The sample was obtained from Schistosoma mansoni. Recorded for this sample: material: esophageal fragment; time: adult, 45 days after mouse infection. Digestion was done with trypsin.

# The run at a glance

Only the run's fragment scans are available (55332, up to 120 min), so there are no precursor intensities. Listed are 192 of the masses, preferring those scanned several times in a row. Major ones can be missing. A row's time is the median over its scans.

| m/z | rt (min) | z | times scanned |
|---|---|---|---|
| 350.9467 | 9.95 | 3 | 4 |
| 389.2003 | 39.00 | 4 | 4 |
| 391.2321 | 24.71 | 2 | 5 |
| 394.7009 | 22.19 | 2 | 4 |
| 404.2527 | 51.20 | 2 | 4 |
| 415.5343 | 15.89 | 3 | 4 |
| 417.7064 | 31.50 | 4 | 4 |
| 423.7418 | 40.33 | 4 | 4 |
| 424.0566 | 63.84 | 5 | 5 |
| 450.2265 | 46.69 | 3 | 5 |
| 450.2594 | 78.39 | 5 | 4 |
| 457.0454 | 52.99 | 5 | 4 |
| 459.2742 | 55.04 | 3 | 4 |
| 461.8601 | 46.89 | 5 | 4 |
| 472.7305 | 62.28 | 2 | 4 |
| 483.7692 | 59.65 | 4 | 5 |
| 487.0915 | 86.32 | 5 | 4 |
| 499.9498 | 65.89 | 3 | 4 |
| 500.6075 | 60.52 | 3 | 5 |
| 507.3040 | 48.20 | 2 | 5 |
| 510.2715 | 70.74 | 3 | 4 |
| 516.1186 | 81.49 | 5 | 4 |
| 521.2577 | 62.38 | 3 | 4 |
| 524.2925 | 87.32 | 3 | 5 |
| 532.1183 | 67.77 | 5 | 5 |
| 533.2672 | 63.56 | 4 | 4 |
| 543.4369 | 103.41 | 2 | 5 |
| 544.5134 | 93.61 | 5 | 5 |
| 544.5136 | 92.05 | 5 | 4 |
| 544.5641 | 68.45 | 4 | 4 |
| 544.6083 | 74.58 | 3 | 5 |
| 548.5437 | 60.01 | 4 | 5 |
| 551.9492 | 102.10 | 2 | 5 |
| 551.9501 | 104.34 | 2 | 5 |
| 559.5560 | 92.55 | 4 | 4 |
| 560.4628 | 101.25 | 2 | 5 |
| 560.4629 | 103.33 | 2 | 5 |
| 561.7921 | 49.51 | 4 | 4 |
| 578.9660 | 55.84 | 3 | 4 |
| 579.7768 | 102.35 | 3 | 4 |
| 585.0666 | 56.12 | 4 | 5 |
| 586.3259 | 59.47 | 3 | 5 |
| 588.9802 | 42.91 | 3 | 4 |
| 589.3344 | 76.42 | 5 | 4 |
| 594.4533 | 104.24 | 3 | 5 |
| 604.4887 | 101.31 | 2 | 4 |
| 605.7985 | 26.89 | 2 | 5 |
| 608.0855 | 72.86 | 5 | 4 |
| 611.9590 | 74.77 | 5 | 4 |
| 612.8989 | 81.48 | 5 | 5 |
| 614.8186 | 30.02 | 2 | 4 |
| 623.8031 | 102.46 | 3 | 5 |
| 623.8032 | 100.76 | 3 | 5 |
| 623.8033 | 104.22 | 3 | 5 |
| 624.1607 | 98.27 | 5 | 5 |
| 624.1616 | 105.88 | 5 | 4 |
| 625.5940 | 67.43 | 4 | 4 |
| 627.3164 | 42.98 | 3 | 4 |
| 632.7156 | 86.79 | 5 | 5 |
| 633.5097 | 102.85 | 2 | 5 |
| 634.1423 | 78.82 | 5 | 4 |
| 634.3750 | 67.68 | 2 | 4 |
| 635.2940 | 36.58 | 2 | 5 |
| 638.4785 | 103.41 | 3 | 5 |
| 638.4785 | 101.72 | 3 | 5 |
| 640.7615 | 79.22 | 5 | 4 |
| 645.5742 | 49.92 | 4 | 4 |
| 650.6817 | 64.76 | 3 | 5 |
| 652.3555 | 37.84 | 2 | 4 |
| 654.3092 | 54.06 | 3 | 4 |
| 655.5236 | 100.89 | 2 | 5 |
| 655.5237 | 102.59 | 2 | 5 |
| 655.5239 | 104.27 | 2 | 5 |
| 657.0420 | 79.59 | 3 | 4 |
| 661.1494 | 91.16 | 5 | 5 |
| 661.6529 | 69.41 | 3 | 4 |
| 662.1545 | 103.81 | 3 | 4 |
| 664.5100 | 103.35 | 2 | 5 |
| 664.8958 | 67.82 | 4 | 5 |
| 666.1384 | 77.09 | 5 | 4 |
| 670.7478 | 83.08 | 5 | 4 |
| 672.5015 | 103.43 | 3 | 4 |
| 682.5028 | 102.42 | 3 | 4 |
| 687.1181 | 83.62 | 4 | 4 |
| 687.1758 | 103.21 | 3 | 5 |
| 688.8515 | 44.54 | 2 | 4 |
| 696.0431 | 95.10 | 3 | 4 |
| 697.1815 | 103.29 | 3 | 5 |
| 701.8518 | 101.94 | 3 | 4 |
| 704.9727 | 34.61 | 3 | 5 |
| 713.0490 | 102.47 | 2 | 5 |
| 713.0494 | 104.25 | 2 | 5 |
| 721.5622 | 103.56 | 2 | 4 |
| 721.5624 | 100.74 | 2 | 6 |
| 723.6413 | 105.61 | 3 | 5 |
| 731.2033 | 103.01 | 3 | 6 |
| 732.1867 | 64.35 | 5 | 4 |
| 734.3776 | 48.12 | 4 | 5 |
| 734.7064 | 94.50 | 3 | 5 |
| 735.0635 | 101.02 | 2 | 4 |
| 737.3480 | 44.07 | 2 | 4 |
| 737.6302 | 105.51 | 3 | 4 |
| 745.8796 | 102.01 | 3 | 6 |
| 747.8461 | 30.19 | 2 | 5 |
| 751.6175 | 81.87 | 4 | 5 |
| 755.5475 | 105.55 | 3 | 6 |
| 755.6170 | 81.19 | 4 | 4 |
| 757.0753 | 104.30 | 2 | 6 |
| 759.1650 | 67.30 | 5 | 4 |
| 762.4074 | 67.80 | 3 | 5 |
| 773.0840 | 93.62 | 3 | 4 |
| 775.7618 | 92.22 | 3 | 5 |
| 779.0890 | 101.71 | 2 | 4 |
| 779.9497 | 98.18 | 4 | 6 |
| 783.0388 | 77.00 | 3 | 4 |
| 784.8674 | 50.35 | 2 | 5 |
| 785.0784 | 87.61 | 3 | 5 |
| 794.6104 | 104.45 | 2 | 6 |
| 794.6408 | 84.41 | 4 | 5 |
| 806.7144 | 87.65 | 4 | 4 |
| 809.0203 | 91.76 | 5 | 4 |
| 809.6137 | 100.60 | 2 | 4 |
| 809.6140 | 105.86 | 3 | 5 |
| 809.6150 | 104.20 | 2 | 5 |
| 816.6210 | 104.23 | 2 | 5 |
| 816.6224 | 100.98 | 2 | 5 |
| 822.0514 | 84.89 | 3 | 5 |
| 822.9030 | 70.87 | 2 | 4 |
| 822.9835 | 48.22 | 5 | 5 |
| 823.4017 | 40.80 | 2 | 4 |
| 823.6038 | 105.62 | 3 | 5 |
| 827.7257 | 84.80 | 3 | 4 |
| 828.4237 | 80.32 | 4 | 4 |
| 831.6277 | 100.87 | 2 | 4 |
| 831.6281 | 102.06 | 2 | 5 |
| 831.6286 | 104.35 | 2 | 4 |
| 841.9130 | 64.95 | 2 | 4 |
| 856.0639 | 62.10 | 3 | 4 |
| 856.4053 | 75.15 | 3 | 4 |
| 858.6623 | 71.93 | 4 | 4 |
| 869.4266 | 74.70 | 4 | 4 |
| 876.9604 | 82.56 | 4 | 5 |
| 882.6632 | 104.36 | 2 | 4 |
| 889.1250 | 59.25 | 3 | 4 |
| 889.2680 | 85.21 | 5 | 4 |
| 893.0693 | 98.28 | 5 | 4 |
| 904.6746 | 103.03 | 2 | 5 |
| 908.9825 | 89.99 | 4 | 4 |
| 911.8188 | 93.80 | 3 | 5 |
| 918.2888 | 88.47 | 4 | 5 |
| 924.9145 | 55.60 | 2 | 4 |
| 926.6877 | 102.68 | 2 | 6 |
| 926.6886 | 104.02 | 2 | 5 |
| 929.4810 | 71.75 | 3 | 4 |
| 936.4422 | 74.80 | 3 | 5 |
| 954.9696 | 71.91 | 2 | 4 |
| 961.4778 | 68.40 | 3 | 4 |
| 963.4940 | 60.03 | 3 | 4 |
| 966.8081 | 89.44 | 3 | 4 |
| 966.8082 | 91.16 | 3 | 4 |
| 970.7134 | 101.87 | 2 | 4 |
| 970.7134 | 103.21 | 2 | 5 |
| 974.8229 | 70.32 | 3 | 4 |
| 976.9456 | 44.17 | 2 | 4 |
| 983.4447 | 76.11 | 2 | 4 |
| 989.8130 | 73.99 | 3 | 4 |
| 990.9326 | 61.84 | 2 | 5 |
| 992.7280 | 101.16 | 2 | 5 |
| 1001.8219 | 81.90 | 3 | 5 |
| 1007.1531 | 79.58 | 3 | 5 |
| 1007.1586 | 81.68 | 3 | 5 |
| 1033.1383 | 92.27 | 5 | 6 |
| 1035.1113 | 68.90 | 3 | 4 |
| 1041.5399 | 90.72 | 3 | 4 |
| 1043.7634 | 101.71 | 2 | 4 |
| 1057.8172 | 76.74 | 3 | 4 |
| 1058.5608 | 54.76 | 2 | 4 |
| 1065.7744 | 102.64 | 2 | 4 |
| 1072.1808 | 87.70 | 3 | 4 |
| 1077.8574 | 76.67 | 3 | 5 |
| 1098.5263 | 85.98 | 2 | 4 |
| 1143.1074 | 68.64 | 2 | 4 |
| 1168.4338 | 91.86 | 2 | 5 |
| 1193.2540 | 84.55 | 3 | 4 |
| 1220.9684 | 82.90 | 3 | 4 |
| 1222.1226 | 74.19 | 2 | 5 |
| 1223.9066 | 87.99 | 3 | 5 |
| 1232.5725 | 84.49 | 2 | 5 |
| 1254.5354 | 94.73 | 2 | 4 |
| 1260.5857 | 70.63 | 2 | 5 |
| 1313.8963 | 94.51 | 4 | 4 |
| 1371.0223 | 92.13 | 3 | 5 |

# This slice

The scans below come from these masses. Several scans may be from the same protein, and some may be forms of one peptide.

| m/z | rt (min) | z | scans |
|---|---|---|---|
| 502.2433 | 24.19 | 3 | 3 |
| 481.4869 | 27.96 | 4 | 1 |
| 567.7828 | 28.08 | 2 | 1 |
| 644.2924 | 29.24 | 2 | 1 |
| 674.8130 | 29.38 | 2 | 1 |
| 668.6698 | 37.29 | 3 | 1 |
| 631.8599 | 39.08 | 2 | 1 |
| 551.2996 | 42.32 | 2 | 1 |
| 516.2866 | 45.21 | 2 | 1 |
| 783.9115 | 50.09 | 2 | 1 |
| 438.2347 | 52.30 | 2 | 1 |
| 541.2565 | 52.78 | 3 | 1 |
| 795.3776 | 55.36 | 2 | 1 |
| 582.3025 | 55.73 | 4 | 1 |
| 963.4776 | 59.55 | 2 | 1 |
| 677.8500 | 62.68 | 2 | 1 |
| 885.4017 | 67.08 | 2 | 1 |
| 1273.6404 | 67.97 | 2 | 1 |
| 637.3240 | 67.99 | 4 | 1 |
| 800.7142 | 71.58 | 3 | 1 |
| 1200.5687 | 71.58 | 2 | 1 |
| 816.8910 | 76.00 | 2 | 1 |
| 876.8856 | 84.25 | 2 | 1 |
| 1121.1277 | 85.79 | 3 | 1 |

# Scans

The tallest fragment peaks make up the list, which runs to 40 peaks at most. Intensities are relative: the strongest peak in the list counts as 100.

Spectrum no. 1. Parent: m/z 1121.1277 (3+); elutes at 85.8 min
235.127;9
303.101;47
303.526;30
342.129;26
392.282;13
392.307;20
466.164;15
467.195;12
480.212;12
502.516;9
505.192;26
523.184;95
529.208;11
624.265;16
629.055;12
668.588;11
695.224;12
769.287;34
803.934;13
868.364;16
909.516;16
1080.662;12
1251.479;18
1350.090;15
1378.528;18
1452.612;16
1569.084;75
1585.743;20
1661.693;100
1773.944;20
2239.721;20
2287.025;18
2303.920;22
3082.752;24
Leading candidate: [Acetyl]-MEYGYTVYPDEYFPSVQEEEEEEWDR (60%); alternatively something unlisted (40%)
Annotation: 1661.69 y(13); 523.18 b(4); 303.10 b(2); 769.29 b(6)-H2O; 342.13 PDE internal; 505.19 YPDE internal; 1378.53 y(10); 868.36 b(7)-H2O; 466.16 b(3)

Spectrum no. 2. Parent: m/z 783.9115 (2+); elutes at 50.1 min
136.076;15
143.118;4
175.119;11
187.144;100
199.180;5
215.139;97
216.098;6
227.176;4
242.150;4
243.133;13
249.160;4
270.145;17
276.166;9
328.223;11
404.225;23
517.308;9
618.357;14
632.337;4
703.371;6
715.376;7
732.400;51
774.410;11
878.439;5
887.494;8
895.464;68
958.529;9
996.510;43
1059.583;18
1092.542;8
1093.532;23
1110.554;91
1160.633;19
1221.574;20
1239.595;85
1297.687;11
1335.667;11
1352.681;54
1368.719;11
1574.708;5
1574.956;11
Leading candidate: TLLENTYNTLQTR (99%)
Annotation: 187.14 a(2); 215.14 b(2); 1110.55 y(9); 1239.60 y(10); 895.46 y(7); 1352.68 y(11); 732.40 y(6); 996.51 y(8); 1093.53 y(9)-NH3; 404.23 y(3); 136.08 imm Y; 618.36 y(5); 243.13 LE internal; 328.22 b(3); 175.12 y(1); 517.31 y(4); 276.17 y(2); 1092.54 y(9)-H2O; 715.38 y(6)-NH3; 216.10 NT internal; 878.44 y(7)-NH3; 199.18 LL-CO internal; 227.18 LL internal; 242.15 LQ internal

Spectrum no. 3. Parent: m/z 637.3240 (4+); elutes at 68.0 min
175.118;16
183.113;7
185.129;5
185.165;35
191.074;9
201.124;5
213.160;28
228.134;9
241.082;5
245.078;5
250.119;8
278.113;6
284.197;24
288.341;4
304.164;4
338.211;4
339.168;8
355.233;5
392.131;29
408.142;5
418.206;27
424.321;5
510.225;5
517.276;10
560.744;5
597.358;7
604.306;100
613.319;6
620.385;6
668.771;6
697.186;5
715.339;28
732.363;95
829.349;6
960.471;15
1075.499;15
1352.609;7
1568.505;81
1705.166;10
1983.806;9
Leading candidate: IVAIAEELNQLNYDEVQSVNER (99%)
Annotation: 604.31 y(5); 732.36 y(6); 185.17 a(2); 715.34 y(6)-NH3; 213.16 b(2); 418.21 y(3); 284.20 b(3); 175.12 y(1); 1075.50 y(9); 960.47 y(8); 517.28 y(4); 228.13 LN internal; 250.12 NY-CO internal; 1352.61 y(11); 597.36 b(6); 278.11 NY internal; 185.13 AI internal; 245.08 DE internal; 355.23 VAIA internal; 408.14 YDE internal; 304.16 y(2)

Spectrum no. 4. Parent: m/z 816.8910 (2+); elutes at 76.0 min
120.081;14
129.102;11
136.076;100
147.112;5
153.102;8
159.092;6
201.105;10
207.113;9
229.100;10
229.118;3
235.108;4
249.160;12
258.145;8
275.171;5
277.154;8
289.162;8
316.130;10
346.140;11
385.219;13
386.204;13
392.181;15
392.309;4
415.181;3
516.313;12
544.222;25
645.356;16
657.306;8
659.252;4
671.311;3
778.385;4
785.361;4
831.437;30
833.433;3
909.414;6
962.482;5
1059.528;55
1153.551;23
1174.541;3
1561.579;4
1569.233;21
Leading candidate: [Gln->pyro-Glu]-QAYLDPMWEIQQK (99%)
Annotation: 136.08 imm Y; 1059.53 y(8); 831.44 y(6); 544.22 PMWE internal; 645.36 y(5); 392.18 YLD internal; 385.22 y(3)-H2O; 386.20 y(3)-NH3; 516.31 y(4); 249.16 YL-CO internal; 346.14 b(3); 129.10 y(1)-H2O; 229.10 PM internal; 316.13 WE internal; 201.11 PM-CO internal; 207.11 AY-CO internal; 657.31 PMWEI internal; 277.15 YL internal; 258.15 y(2)-NH3; 159.09 imm W; 147.11 y(1); 962.48 y(7); 275.17 y(2); 785.36 PMWEIQ internal; 235.11 AY internal; 229.12 LD internal; 415.18 PMW internal

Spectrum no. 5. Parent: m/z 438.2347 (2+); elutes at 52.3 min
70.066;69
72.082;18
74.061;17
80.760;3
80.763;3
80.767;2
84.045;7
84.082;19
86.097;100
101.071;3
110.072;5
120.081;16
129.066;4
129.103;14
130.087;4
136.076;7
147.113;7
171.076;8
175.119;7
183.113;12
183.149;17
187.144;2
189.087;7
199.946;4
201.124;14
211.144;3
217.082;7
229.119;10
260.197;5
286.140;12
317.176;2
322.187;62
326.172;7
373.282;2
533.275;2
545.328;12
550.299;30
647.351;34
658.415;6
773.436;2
Leading candidate: LDPLDFR (80%); alternatively something unlisted (20%)
Annotation: 86.10 imm L/I; 70.07 imm P; 322.19 y(2); 647.35 y(5); 550.30 y(4); 183.15 PL-CO internal; 120.08 imm F; 201.12 a(2); 229.12 b(2); 175.12 y(1); 326.17 b(3); 211.14 PL internal; 533.28 y(4)-NH3
Further peaks fit a co-eluting peptide: TDIGDLLK (2+, m/z 437.75): 147.11 y(1); 217.08 b(2); 260.20 y(2); 373.28 y(3); 545.33 y(5); 658.42 y(6); 773.44 y(7)

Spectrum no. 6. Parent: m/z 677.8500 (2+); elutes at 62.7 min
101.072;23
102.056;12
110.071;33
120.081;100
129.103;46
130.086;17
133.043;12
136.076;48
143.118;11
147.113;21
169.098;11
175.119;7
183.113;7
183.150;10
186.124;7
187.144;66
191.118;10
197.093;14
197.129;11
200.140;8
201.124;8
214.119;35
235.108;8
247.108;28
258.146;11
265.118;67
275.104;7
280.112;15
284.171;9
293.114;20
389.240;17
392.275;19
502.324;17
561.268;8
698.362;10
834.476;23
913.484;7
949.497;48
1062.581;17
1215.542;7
Leading candidate: EYIDGFQLLEK (99%)
Annotation: 120.08 imm F; 265.12 a(2); 136.08 imm Y; 949.50 y(8); 129.10 y(1)-H2O; 101.07 imm Q; 834.48 y(7); 147.11 y(1); 293.11 b(2); 130.09 y(1)-NH3; 1062.58 y(9); 389.24 y(3); 502.32 y(4); 102.06 a(1); 258.15 y(2)-H2O; 275.10 b(2)-H2O

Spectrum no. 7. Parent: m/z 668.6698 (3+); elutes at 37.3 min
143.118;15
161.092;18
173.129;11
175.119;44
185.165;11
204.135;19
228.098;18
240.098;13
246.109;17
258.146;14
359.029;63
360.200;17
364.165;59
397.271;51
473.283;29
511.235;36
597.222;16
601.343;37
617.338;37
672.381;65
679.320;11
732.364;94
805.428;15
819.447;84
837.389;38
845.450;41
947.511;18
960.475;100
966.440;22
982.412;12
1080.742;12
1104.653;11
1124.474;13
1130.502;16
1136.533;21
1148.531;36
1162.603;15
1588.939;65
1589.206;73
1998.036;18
Leading candidate: QQENDKVNTQFAQLANR (99%)
Annotation: 819.45 y(7); 672.38 y(6); 175.12 y(1); 601.34 y(5); 473.28 y(4); 947.51 y(8); 360.20 y(3); 597.22 b(5)-H2O; 1162.60 y(10); 240.10 b(2)-NH3
Further peaks fit a co-eluting peptide: TSGMDIDQNSLR (2+, m/z 668.81): 246.11 b(3); 617.34 y(5); 732.36 y(6); 845.45 y(7); 960.48 y(8)

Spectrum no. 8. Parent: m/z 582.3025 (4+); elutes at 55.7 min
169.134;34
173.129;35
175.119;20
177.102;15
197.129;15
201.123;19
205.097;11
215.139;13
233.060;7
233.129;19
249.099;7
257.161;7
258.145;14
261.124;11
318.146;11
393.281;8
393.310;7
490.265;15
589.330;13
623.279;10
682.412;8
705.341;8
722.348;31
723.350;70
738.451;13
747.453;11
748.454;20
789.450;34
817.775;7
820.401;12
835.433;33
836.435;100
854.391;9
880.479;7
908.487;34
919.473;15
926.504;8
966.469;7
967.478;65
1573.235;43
Leading candidate: FGPYLEHNLETVHSIVTNQK (90%)
Annotation: 789.45 y(7); 908.49 y(8)-H2O; 490.27 y(4); 177.10 a(2); 258.15 y(2)-NH3; 589.33 y(5); 205.10 b(2); 926.50 y(8); 257.16 y(2)-H2O

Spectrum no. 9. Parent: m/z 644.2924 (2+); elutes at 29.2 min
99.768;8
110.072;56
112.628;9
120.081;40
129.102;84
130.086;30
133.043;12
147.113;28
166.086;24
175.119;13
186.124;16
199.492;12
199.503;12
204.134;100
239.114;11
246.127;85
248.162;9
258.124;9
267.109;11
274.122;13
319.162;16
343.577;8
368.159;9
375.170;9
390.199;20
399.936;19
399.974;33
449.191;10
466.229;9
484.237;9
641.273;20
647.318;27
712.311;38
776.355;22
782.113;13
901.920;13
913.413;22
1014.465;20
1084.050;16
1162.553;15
Leading candidate: C[Carbamidomethyl]LTHEAWADGK (99%)
Annotation: 204.13 y(2); 246.13 a(2); 129.10 y(1)-H2O; 110.07 imm H; 712.31 b(6); 130.09 y(1)-NH3; 147.11 y(1); 647.32 y(6); 913.41 y(8); 776.36 y(7); 390.20 y(4); 1014.47 y(9); 641.27 b(5); 319.16 y(3); 186.12 y(2)-H2O; 274.12 b(2); 133.04 a(1); 267.11 HE internal; 239.11 TH internal; 375.17 b(3); 258.12 AW internal; 368.16 THE internal

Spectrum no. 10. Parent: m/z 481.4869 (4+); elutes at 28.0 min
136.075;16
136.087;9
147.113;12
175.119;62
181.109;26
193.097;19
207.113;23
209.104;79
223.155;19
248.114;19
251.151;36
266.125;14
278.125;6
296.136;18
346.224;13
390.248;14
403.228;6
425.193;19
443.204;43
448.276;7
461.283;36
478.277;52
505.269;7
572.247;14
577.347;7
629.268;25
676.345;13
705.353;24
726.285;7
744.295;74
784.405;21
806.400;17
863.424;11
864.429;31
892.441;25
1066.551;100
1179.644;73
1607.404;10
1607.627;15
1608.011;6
Leading candidate: HASFEGDLGAHQNRVER (99%)
Annotation: 1066.55 y(9); 209.10 b(2); 744.30 b(7); 1179.64 y(10); 175.12 y(1); 443.20 b(4); 181.11 a(2); 629.27 b(6); 784.41 y(6)-NH3; 425.19 b(4)-H2O; 296.14 b(3); 572.25 b(5); 266.13 HQ internal; 676.35 y(12)^2+; 726.29 b(7)-H2O; 505.27 y(8)^2+; 278.13 b(3)-H2O; 403.23 y(3)
Further peaks fit a co-eluting peptide: HLLNVGTDEASKR (3+, m/z 480.59): 251.15 b(2); 390.25 y(3); 461.28 y(4); 478.28 b(4); 577.35 b(5); 705.35 y(6); 806.40 y(7); 863.42 y(8)

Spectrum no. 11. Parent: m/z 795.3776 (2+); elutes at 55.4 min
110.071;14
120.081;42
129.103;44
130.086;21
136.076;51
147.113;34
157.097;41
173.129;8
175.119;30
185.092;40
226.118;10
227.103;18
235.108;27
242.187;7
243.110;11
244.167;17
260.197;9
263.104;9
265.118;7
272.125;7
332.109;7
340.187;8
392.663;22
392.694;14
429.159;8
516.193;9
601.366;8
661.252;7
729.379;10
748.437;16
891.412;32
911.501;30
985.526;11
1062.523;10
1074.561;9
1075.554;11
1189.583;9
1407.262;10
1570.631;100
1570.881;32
Leading candidate: SPSEDYYFNQVLK (99%)
Annotation: 136.08 imm Y; 129.10 y(1)-H2O; 120.08 imm F; 157.10 a(2); 185.09 b(2); 147.11 y(1); 911.50 y(7); 130.09 y(1)-NH3; 748.44 y(6); 243.11 NQ internal; 1189.58 y(9); 1074.56 y(8); 260.20 y(2); 516.19 b(5); 601.37 y(5); 429.16 PSED internal; 332.11 SED internal; 272.13 b(3); 242.19 y(2)-H2O; 661.25 b(6)-H2O

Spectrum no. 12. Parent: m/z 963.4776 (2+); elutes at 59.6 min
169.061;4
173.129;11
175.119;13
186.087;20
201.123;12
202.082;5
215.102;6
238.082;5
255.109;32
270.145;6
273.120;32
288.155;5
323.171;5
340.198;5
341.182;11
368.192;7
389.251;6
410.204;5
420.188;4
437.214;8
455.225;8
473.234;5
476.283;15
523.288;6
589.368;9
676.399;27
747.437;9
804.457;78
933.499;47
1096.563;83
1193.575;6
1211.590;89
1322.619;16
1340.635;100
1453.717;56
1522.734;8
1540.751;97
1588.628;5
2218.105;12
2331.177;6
Leading candidate: ANSLSLEDYEGASLSTLR (99%)
Annotation: 1340.64 y(12); 1540.75 y(14); 1211.59 y(11); 1096.56 y(10); 804.46 y(8); 1453.72 y(13); 933.50 y(9); 255.11 b(3)-H2O; 273.12 b(3); 676.40 y(6); 186.09 b(2); 1322.62 y(12)-H2O; 476.28 y(4); 175.12 y(1); 201.12 SL internal; 173.13 SL-CO internal; 747.44 y(7); 589.37 y(5); 1522.73 y(14)-H2O; 455.23 b(5)-H2O; 368.19 b(4)-H2O; 270.15 SLS-H2O internal; 1193.58 y(11)-H2O; 389.25 y(3); 288.16 SLS internal; 202.08 NS internal; 473.23 b(5); 169.06 b(2)-NH3

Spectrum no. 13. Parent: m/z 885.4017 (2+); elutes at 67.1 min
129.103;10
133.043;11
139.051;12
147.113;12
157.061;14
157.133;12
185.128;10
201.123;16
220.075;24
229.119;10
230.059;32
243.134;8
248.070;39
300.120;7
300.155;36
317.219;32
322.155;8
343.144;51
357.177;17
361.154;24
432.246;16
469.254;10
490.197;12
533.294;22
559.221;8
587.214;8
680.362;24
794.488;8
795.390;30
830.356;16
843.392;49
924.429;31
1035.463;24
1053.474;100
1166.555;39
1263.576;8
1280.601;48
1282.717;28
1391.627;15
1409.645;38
Leading candidate: C[Carbamidomethyl]SIENIEEDFTDGLK (99%)
Annotation: 1053.47 y(9); 343.14 b(3)-H2O; 1280.60 y(11); 1166.56 y(10); 248.07 b(2); 1409.65 y(12); 317.22 y(3); 230.06 b(2)-H2O; 924.43 y(8); 795.39 y(7); 680.36 y(6); 1035.46 y(9)-H2O; 361.15 b(3); 220.08 a(2); 533.29 y(5); 357.18 IEN internal; 201.12 SI internal; 432.25 y(4); 1391.63 y(12)-H2O; 490.20 b(4); 147.11 y(1); 133.04 a(1); 129.10 y(1)-H2O; 1263.58 y(11)-NH3; 243.13 IE internal; 587.21 b(5)-NH3
Further peaks fit a co-eluting peptide: AIDLQPSDSSGLADPYVEIIVGQHK (3+, m/z 884.79): 185.13 b(2); 300.16 b(3); 469.25 y(4); 794.49 y(7); 1282.72 y(11)

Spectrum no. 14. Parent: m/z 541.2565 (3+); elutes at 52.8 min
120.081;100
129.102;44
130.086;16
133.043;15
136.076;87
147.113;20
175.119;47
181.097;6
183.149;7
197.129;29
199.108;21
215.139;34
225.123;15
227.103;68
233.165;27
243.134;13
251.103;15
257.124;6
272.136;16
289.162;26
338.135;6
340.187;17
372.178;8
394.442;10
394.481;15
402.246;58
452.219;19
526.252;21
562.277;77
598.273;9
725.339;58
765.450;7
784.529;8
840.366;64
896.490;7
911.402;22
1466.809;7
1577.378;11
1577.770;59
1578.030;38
Leading candidate: ELEPELADYC[Carbamidomethyl]INR (99%)
Annotation: 136.08 imm Y; 562.28 y(4); 227.10 EP internal; 840.37 y(6); 402.25 y(3); 725.34 y(5); 175.12 y(1); 215.14 a(2); 289.16 y(2); 911.40 y(7); 526.25 PELAD internal; 199.11 EP-CO internal; 340.19 LEP internal; 272.14 y(2)-NH3; 225.12 b(2)-H2O; 133.04 imm C(cam); 243.13 b(2); 598.27 b(5); 372.18 b(3)

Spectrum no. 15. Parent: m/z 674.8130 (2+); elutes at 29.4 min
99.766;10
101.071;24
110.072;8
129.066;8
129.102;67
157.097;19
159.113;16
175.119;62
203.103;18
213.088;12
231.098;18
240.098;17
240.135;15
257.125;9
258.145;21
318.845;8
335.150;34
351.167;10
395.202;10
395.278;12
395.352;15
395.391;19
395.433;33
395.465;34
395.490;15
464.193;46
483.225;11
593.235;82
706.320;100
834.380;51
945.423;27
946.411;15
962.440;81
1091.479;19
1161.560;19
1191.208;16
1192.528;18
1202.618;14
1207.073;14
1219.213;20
Leading candidate: GVTEQQIEEC[Carbamidomethyl]R (99%)
Annotation: 706.32 y(5); 593.24 y(4); 962.44 y(7); 129.10 a(2); 175.12 y(1); 834.38 y(6); 464.19 y(3); 335.15 y(2); 101.07 imm Q; 258.15 b(3); 1091.48 y(8); 157.10 b(2); 1192.53 y(9); 203.10 TE-CO internal; 231.10 TE internal; 240.14 b(3)-H2O; 213.09 TE-H2O internal; 257.13 QQ internal

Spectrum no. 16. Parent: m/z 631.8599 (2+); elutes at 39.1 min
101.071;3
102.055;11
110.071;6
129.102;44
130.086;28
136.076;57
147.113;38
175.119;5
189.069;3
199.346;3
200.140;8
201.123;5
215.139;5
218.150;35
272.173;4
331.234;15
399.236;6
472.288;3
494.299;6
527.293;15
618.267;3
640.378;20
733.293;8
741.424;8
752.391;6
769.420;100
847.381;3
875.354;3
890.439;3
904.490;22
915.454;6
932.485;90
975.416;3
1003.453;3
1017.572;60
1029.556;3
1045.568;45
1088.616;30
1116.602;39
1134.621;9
Leading candidate: RLEQIEYLAK (99%)
Annotation: 769.42 b(6); 932.49 b(7); 1017.57 a(8); 136.08 imm Y; 1045.57 b(8); 129.10 y(1)-H2O; 1116.60 b(9); 147.11 y(1); 218.15 y(2); 1088.62 a(9); 130.09 y(1)-NH3; 904.49 a(7); 640.38 b(5); 331.23 y(3); 527.29 b(4); 102.06 imm E; 741.42 a(6); 200.14 y(2)-H2O; 494.30 y(4); 915.45 b(7)-NH3; 752.39 b(6)-NH3; 399.24 b(3); 201.12 y(2)-NH3; 101.07 imm Q

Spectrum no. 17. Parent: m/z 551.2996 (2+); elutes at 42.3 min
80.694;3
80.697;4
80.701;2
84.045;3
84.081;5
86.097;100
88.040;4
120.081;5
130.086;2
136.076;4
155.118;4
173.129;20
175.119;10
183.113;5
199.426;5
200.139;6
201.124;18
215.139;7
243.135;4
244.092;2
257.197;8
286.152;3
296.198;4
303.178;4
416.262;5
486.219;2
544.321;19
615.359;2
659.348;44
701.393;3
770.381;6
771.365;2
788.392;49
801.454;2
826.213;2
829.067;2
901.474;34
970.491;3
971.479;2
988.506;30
Leading candidate: LSLEDQLQR (99%)
Annotation: 86.10 imm L/I; 788.39 y(6); 659.35 y(5); 901.47 y(7); 988.51 y(8); 173.13 a(2); 544.32 y(4); 201.12 b(2); 175.12 y(1); 215.14 LE-CO internal; 770.38 y(6)-H2O; 183.11 b(2)-H2O; 416.26 y(3); 296.20 b(3)-H2O; 303.18 y(2); 243.14 LE internal; 88.04 imm D; 84.05 imm E-H2O; 286.15 y(2)-NH3; 970.49 y(8)-H2O; 771.37 y(6)-NH3; 486.22 LEDQ internal; 971.48 y(8)-NH3; 244.09 DQ internal

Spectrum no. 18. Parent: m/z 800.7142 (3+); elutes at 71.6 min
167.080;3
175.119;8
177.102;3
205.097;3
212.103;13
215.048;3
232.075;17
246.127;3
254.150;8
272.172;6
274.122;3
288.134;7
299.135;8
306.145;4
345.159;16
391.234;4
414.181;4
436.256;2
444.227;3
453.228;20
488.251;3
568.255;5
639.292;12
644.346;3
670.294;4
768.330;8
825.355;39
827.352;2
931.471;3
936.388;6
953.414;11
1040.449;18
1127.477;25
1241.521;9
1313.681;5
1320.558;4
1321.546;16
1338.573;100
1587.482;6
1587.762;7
Leading candidate: AC[Carbamidomethyl]LVSLGFTIPNSSQGEADFMR (99%)
Annotation: 1338.57 y(12); 825.36 y(7); 1127.48 y(10); 453.23 y(3); 1040.45 y(9); 232.08 b(2); 1321.55 y(12)-NH3; 345.16 b(3); 212.10 PN internal; 639.29 y(5); 953.41 y(8); 1241.52 y(11); 299.14 PNS internal; 768.33 y(6); 175.12 y(1); 288.13 GFT-H2O internal; 936.39 y(8)-NH3; 568.26 y(4); 306.15 GFT internal; 1320.56 y(12)-H2O; 444.23 b(4); 177.10 GF-CO internal; 205.10 GF internal; 931.47 b(9)-H2O; 644.35 b(6); 246.13 C[Carbamidomethyl]L-CO internal; 274.12 C[Carbamidomethyl]L internal

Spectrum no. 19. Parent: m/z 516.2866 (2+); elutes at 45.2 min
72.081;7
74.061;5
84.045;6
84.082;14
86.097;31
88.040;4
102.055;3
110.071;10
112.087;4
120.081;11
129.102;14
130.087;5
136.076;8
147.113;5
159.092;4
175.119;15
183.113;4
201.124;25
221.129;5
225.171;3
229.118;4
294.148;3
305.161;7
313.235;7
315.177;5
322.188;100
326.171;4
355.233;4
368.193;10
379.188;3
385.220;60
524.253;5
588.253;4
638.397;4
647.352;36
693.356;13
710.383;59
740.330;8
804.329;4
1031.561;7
Leading candidate: RLDPLDFR (90%)
Annotation: 322.19 y(2); 385.22 b(3); 710.38 b(6); 647.35 y(5); 86.10 imm L/I; 201.12 LD-CO internal; 175.12 y(1); 693.36 b(6)-NH3; 120.08 imm F; 368.19 b(3)-NH3; 1031.56 p; 305.16 y(2)-NH3; 315.18 y(5)-H2O^2+; 112.09 imm R-NH3; 326.17 LDP internal; 229.12 LD internal; 88.04 imm D

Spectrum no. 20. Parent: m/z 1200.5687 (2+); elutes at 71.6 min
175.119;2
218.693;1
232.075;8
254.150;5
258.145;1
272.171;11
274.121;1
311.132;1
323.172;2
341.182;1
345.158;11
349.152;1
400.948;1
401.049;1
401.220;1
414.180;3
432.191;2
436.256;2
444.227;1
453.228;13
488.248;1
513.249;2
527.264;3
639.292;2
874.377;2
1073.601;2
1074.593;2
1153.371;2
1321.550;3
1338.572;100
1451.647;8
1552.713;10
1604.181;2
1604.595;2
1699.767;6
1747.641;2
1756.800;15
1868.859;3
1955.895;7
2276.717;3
The same neutral mass as scan 18, at another charge and at about the same time. Recurring here: scan 18's b(2), b(3), b(4), y(1), y(3), y(5) and y(12).
Leading candidate: AC[Carbamidomethyl]LVSLGFTIPNSSQGEADFMR (99%)
Annotation: 1338.57 y(12); 1756.80 y(16); 453.23 y(3); 345.16 b(3); 1552.71 y(14); 1451.65 y(13); 232.08 b(2); 1699.77 y(15); 1321.55 y(12)-NH3; 175.12 y(1); 513.25 b(5)-H2O; 639.29 y(5); 274.12 C[Carbamidomethyl]L internal; 444.23 b(4); 258.15 SLG internal

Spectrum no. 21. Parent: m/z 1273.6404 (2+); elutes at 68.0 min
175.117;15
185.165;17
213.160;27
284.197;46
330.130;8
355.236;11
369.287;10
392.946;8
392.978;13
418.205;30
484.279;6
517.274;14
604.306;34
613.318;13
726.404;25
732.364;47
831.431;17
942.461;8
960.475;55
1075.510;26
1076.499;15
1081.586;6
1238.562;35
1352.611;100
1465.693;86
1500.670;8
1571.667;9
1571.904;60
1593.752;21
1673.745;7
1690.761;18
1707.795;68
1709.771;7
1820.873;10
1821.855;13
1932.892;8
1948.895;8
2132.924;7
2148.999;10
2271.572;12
The same neutral mass as scan 3, in a different charge state and at about the same time. Shared peaks include that scan's y(1), y(3), y(4), y(5), y(6), y(8), y(9) and y(11).
Leading candidate: IVAIAEELNQLNYDEVQSVNER (99%)
Annotation: 1352.61 y(11); 1465.69 y(12); 1707.80 y(14); 960.48 y(8); 732.36 y(6); 284.20 b(3); 1238.56 y(10); 604.31 y(5); 418.21 y(3); 213.16 b(2); 1075.51 y(9); 726.40 b(7); 1593.75 y(13); 1690.76 y(14)-NH3; 831.43 y(7); 185.17 a(2); 175.12 y(1); 517.27 y(4); 355.24 VAIA internal; 1820.87 y(15); 942.46 y(8)-H2O; 1932.89 y(16)-NH3; 330.13 AEE internal; 1081.59 b(10)

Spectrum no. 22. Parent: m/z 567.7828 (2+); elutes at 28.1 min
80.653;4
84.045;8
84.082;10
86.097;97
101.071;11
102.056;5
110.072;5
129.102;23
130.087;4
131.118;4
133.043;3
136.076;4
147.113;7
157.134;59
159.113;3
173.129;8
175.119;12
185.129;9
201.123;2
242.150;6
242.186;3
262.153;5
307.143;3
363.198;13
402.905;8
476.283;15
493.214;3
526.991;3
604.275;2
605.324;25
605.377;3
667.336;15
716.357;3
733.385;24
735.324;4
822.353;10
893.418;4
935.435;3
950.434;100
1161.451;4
Leading candidate: AIGC[Carbamidomethyl]QEITSR (99%)
Annotation: 950.43 y(8); 86.10 imm L/I; 157.13 a(2); 605.32 y(5); 733.39 y(6); 476.28 y(4); 363.20 y(3); 175.12 y(1); 101.07 imm Q; 185.13 b(2); 84.05 imm E-H2O; 242.15 b(3); 262.15 y(2); 102.06 imm E; 893.42 y(7); 716.36 y(6)-NH3; 133.04 imm C(cam)

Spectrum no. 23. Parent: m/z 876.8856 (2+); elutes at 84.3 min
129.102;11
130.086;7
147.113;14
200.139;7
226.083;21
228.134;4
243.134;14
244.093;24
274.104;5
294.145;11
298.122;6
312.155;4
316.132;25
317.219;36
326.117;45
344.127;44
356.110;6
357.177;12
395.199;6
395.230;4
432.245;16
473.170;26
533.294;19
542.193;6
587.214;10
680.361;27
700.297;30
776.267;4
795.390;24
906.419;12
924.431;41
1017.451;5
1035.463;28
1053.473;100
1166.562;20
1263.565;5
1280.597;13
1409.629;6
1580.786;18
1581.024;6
Against scan 13, the neutral mass is about 17.03 Da lighter. The peaks in common include that scan's y(4), y(5), y(6), y(7), y(8), y(9), y(10) and y(11). Moved by the same mass: that scan's b(3) to 344.13, b(4) to 473.17.
Leading candidate: C[Pyro-carbamidomethyl]SIENIEEDFTDGLK (70%); alternatively something unlisted (30%)
Annotation: 1053.47 y(9); 326.12 b(3)-H2O; 344.13 b(3); 924.43 y(8); 317.22 y(3); 700.30 b(6); 1035.46 y(9)-H2O; 680.36 y(6); 473.17 b(4); 316.13 a(3); 244.09 EN internal; 795.39 y(7); 226.08 EN-H2O internal; 1166.56 y(10); 533.29 y(5); 432.25 y(4); 147.11 y(1); 243.13 IE internal; 1280.60 y(11); 906.42 y(8)-H2O; 357.18 IEN internal; 129.10 y(1)-H2O; 587.21 b(5); 200.14 NI-CO internal; 130.09 y(1)-NH3; 1263.57 y(11)-NH3; 274.10 TDG internal; 228.13 NI internal

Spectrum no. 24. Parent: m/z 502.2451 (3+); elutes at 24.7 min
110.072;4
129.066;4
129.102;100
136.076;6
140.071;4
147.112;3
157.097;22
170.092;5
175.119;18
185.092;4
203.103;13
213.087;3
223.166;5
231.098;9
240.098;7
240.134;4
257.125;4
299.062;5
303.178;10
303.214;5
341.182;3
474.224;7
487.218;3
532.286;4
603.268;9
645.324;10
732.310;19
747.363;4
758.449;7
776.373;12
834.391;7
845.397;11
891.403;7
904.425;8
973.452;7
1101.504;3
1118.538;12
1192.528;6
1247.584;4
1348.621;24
Relative to scan 15, the neutral mass is about 156.10 Da heavier. Shared peaks include that scan's b(2) and y(1). Shifted by that mass: that scan's y(7) to 1118.54 (y(8) here), y(8) to 1247.58 (y(9) here), y(9) to 1348.62 (y(10) here).
Leading candidate: GVTEQQIEEC[Carbamidomethyl]RR (90%)
Annotation: 129.10 a(2); 1348.62 y(10); 157.10 b(2); 732.31 y(5)-NH3; 175.12 y(1); 203.10 TE-CO internal; 1118.54 y(8); 845.40 y(6)-NH3; 231.10 TE internal; 603.27 y(4)-NH3; 973.45 y(7)-NH3; 474.22 y(3)-NH3; 1247.58 y(9); 257.13 QQ internal; 240.13 b(3)-H2O; 1101.50 y(8)-NH3; 487.22 TEQQ internal; 213.09 TE-H2O internal

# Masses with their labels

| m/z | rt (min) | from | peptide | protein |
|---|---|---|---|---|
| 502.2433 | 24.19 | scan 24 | GVTEQQIEEC[Carbamidomethyl]RR | Putative alpha-actinin (A0A3Q0KE94) |
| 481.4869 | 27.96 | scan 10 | HASFEGDLGAHQNRVER | Putative alpha-actinin (A0A3Q0KE94) |
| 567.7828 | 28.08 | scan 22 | AIGC[Carbamidomethyl]QEITSR | Putative fbxl20 (A0A3Q0KJI4) |
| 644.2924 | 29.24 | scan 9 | C[Carbamidomethyl]LTHEAWADGK | Putative alpha-actinin (A0A3Q0KE94) |
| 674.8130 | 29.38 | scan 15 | GVTEQQIEEC[Carbamidomethyl]R | Putative alpha-actinin (A0A3Q0KE94) |
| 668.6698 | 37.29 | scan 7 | QQENDKVNTQFAQLANR | Putative alpha-actinin (A0A3Q0KE94) |
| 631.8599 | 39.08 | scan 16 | RLEQIEYLAK | Putative alpha-actinin (A0A3Q0KE94) |
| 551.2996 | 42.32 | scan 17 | LSLEDQLQR | Putative alpha-actinin (A0A3Q0KE94) |
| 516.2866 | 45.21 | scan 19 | RLDPLDFR | Putative alpha-actinin (A0A3Q0KE94) |
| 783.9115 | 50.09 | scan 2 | TLLENTYNTLQTR | Putative alpha-actinin (A0A3Q0KE94) |
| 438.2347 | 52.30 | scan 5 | LDPLDFR (uncertain) | Putative alpha-actinin (A0A3Q0KE94), if the peptide is right |
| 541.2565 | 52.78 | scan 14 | ELEPELADYC[Carbamidomethyl]INR | Putative alpha-actinin (A0A3Q0KE94) |
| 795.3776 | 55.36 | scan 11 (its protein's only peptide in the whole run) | SPSEDYYFNQVLK | Transporter (A0A3Q0KDS3) (rests on one peptide) |
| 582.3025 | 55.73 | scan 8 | FGPYLEHNLETVHSIVTNQK | Putative alpha-actinin (A0A3Q0KE94) |
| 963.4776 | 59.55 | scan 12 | ANSLSLEDYEGASLSTLR | Putative alpha-actinin (A0A3Q0KE94) |
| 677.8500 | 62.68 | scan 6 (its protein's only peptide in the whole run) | EYIDGFQLLEK | TH (rests on one peptide) |
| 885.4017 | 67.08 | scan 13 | C[Carbamidomethyl]SIENIEEDFTDGLK | Putative alpha-actinin (A0A3Q0KE94) |
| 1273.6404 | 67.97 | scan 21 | IVAIAEELNQLNYDEVQSVNER | Putative alpha-actinin (A0A3Q0KE94) |
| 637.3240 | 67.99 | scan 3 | IVAIAEELNQLNYDEVQSVNER | Putative alpha-actinin (A0A3Q0KE94) |
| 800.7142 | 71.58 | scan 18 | AC[Carbamidomethyl]LVSLGFTIPNSSQGEADFMR | Putative alpha-actinin (A0A3Q0KE94) |
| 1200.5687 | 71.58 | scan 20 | AC[Carbamidomethyl]LVSLGFTIPNSSQGEADFMR | Putative alpha-actinin (A0A3Q0KE94) |
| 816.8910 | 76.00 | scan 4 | [Gln->pyro-Glu]-QAYLDPMWEIQQK | Putative alpha-actinin (A0A3Q0KE94) |
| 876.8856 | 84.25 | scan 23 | C[Pyro-carbamidomethyl]SIENIEEDFTDGLK (uncertain) | Putative alpha-actinin (A0A3Q0KE94), if the peptide is right |
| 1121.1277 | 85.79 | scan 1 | [Acetyl]-MEYGYTVYPDEYFPSVQEEEEEEWDR (uncertain) | Putative alpha-actinin (A0A3Q0KE94), if the peptide is right |

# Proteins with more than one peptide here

- Scans 2, 3, 4, 7, 8, 9, 10, 12, 13, 14, 15, 16, 17, 18, 19, 20, 21 and 24: 16 peptides of Putative alpha-actinin (A0A3Q0KE94). These scans cover residues 27-39, 55-69, 337-349, 393-402, 408-436, 442-480, 631-676, 748-759, 771-800 and 857-869 of its 899 residues. Scans 1, 5 and 23 may belong here too.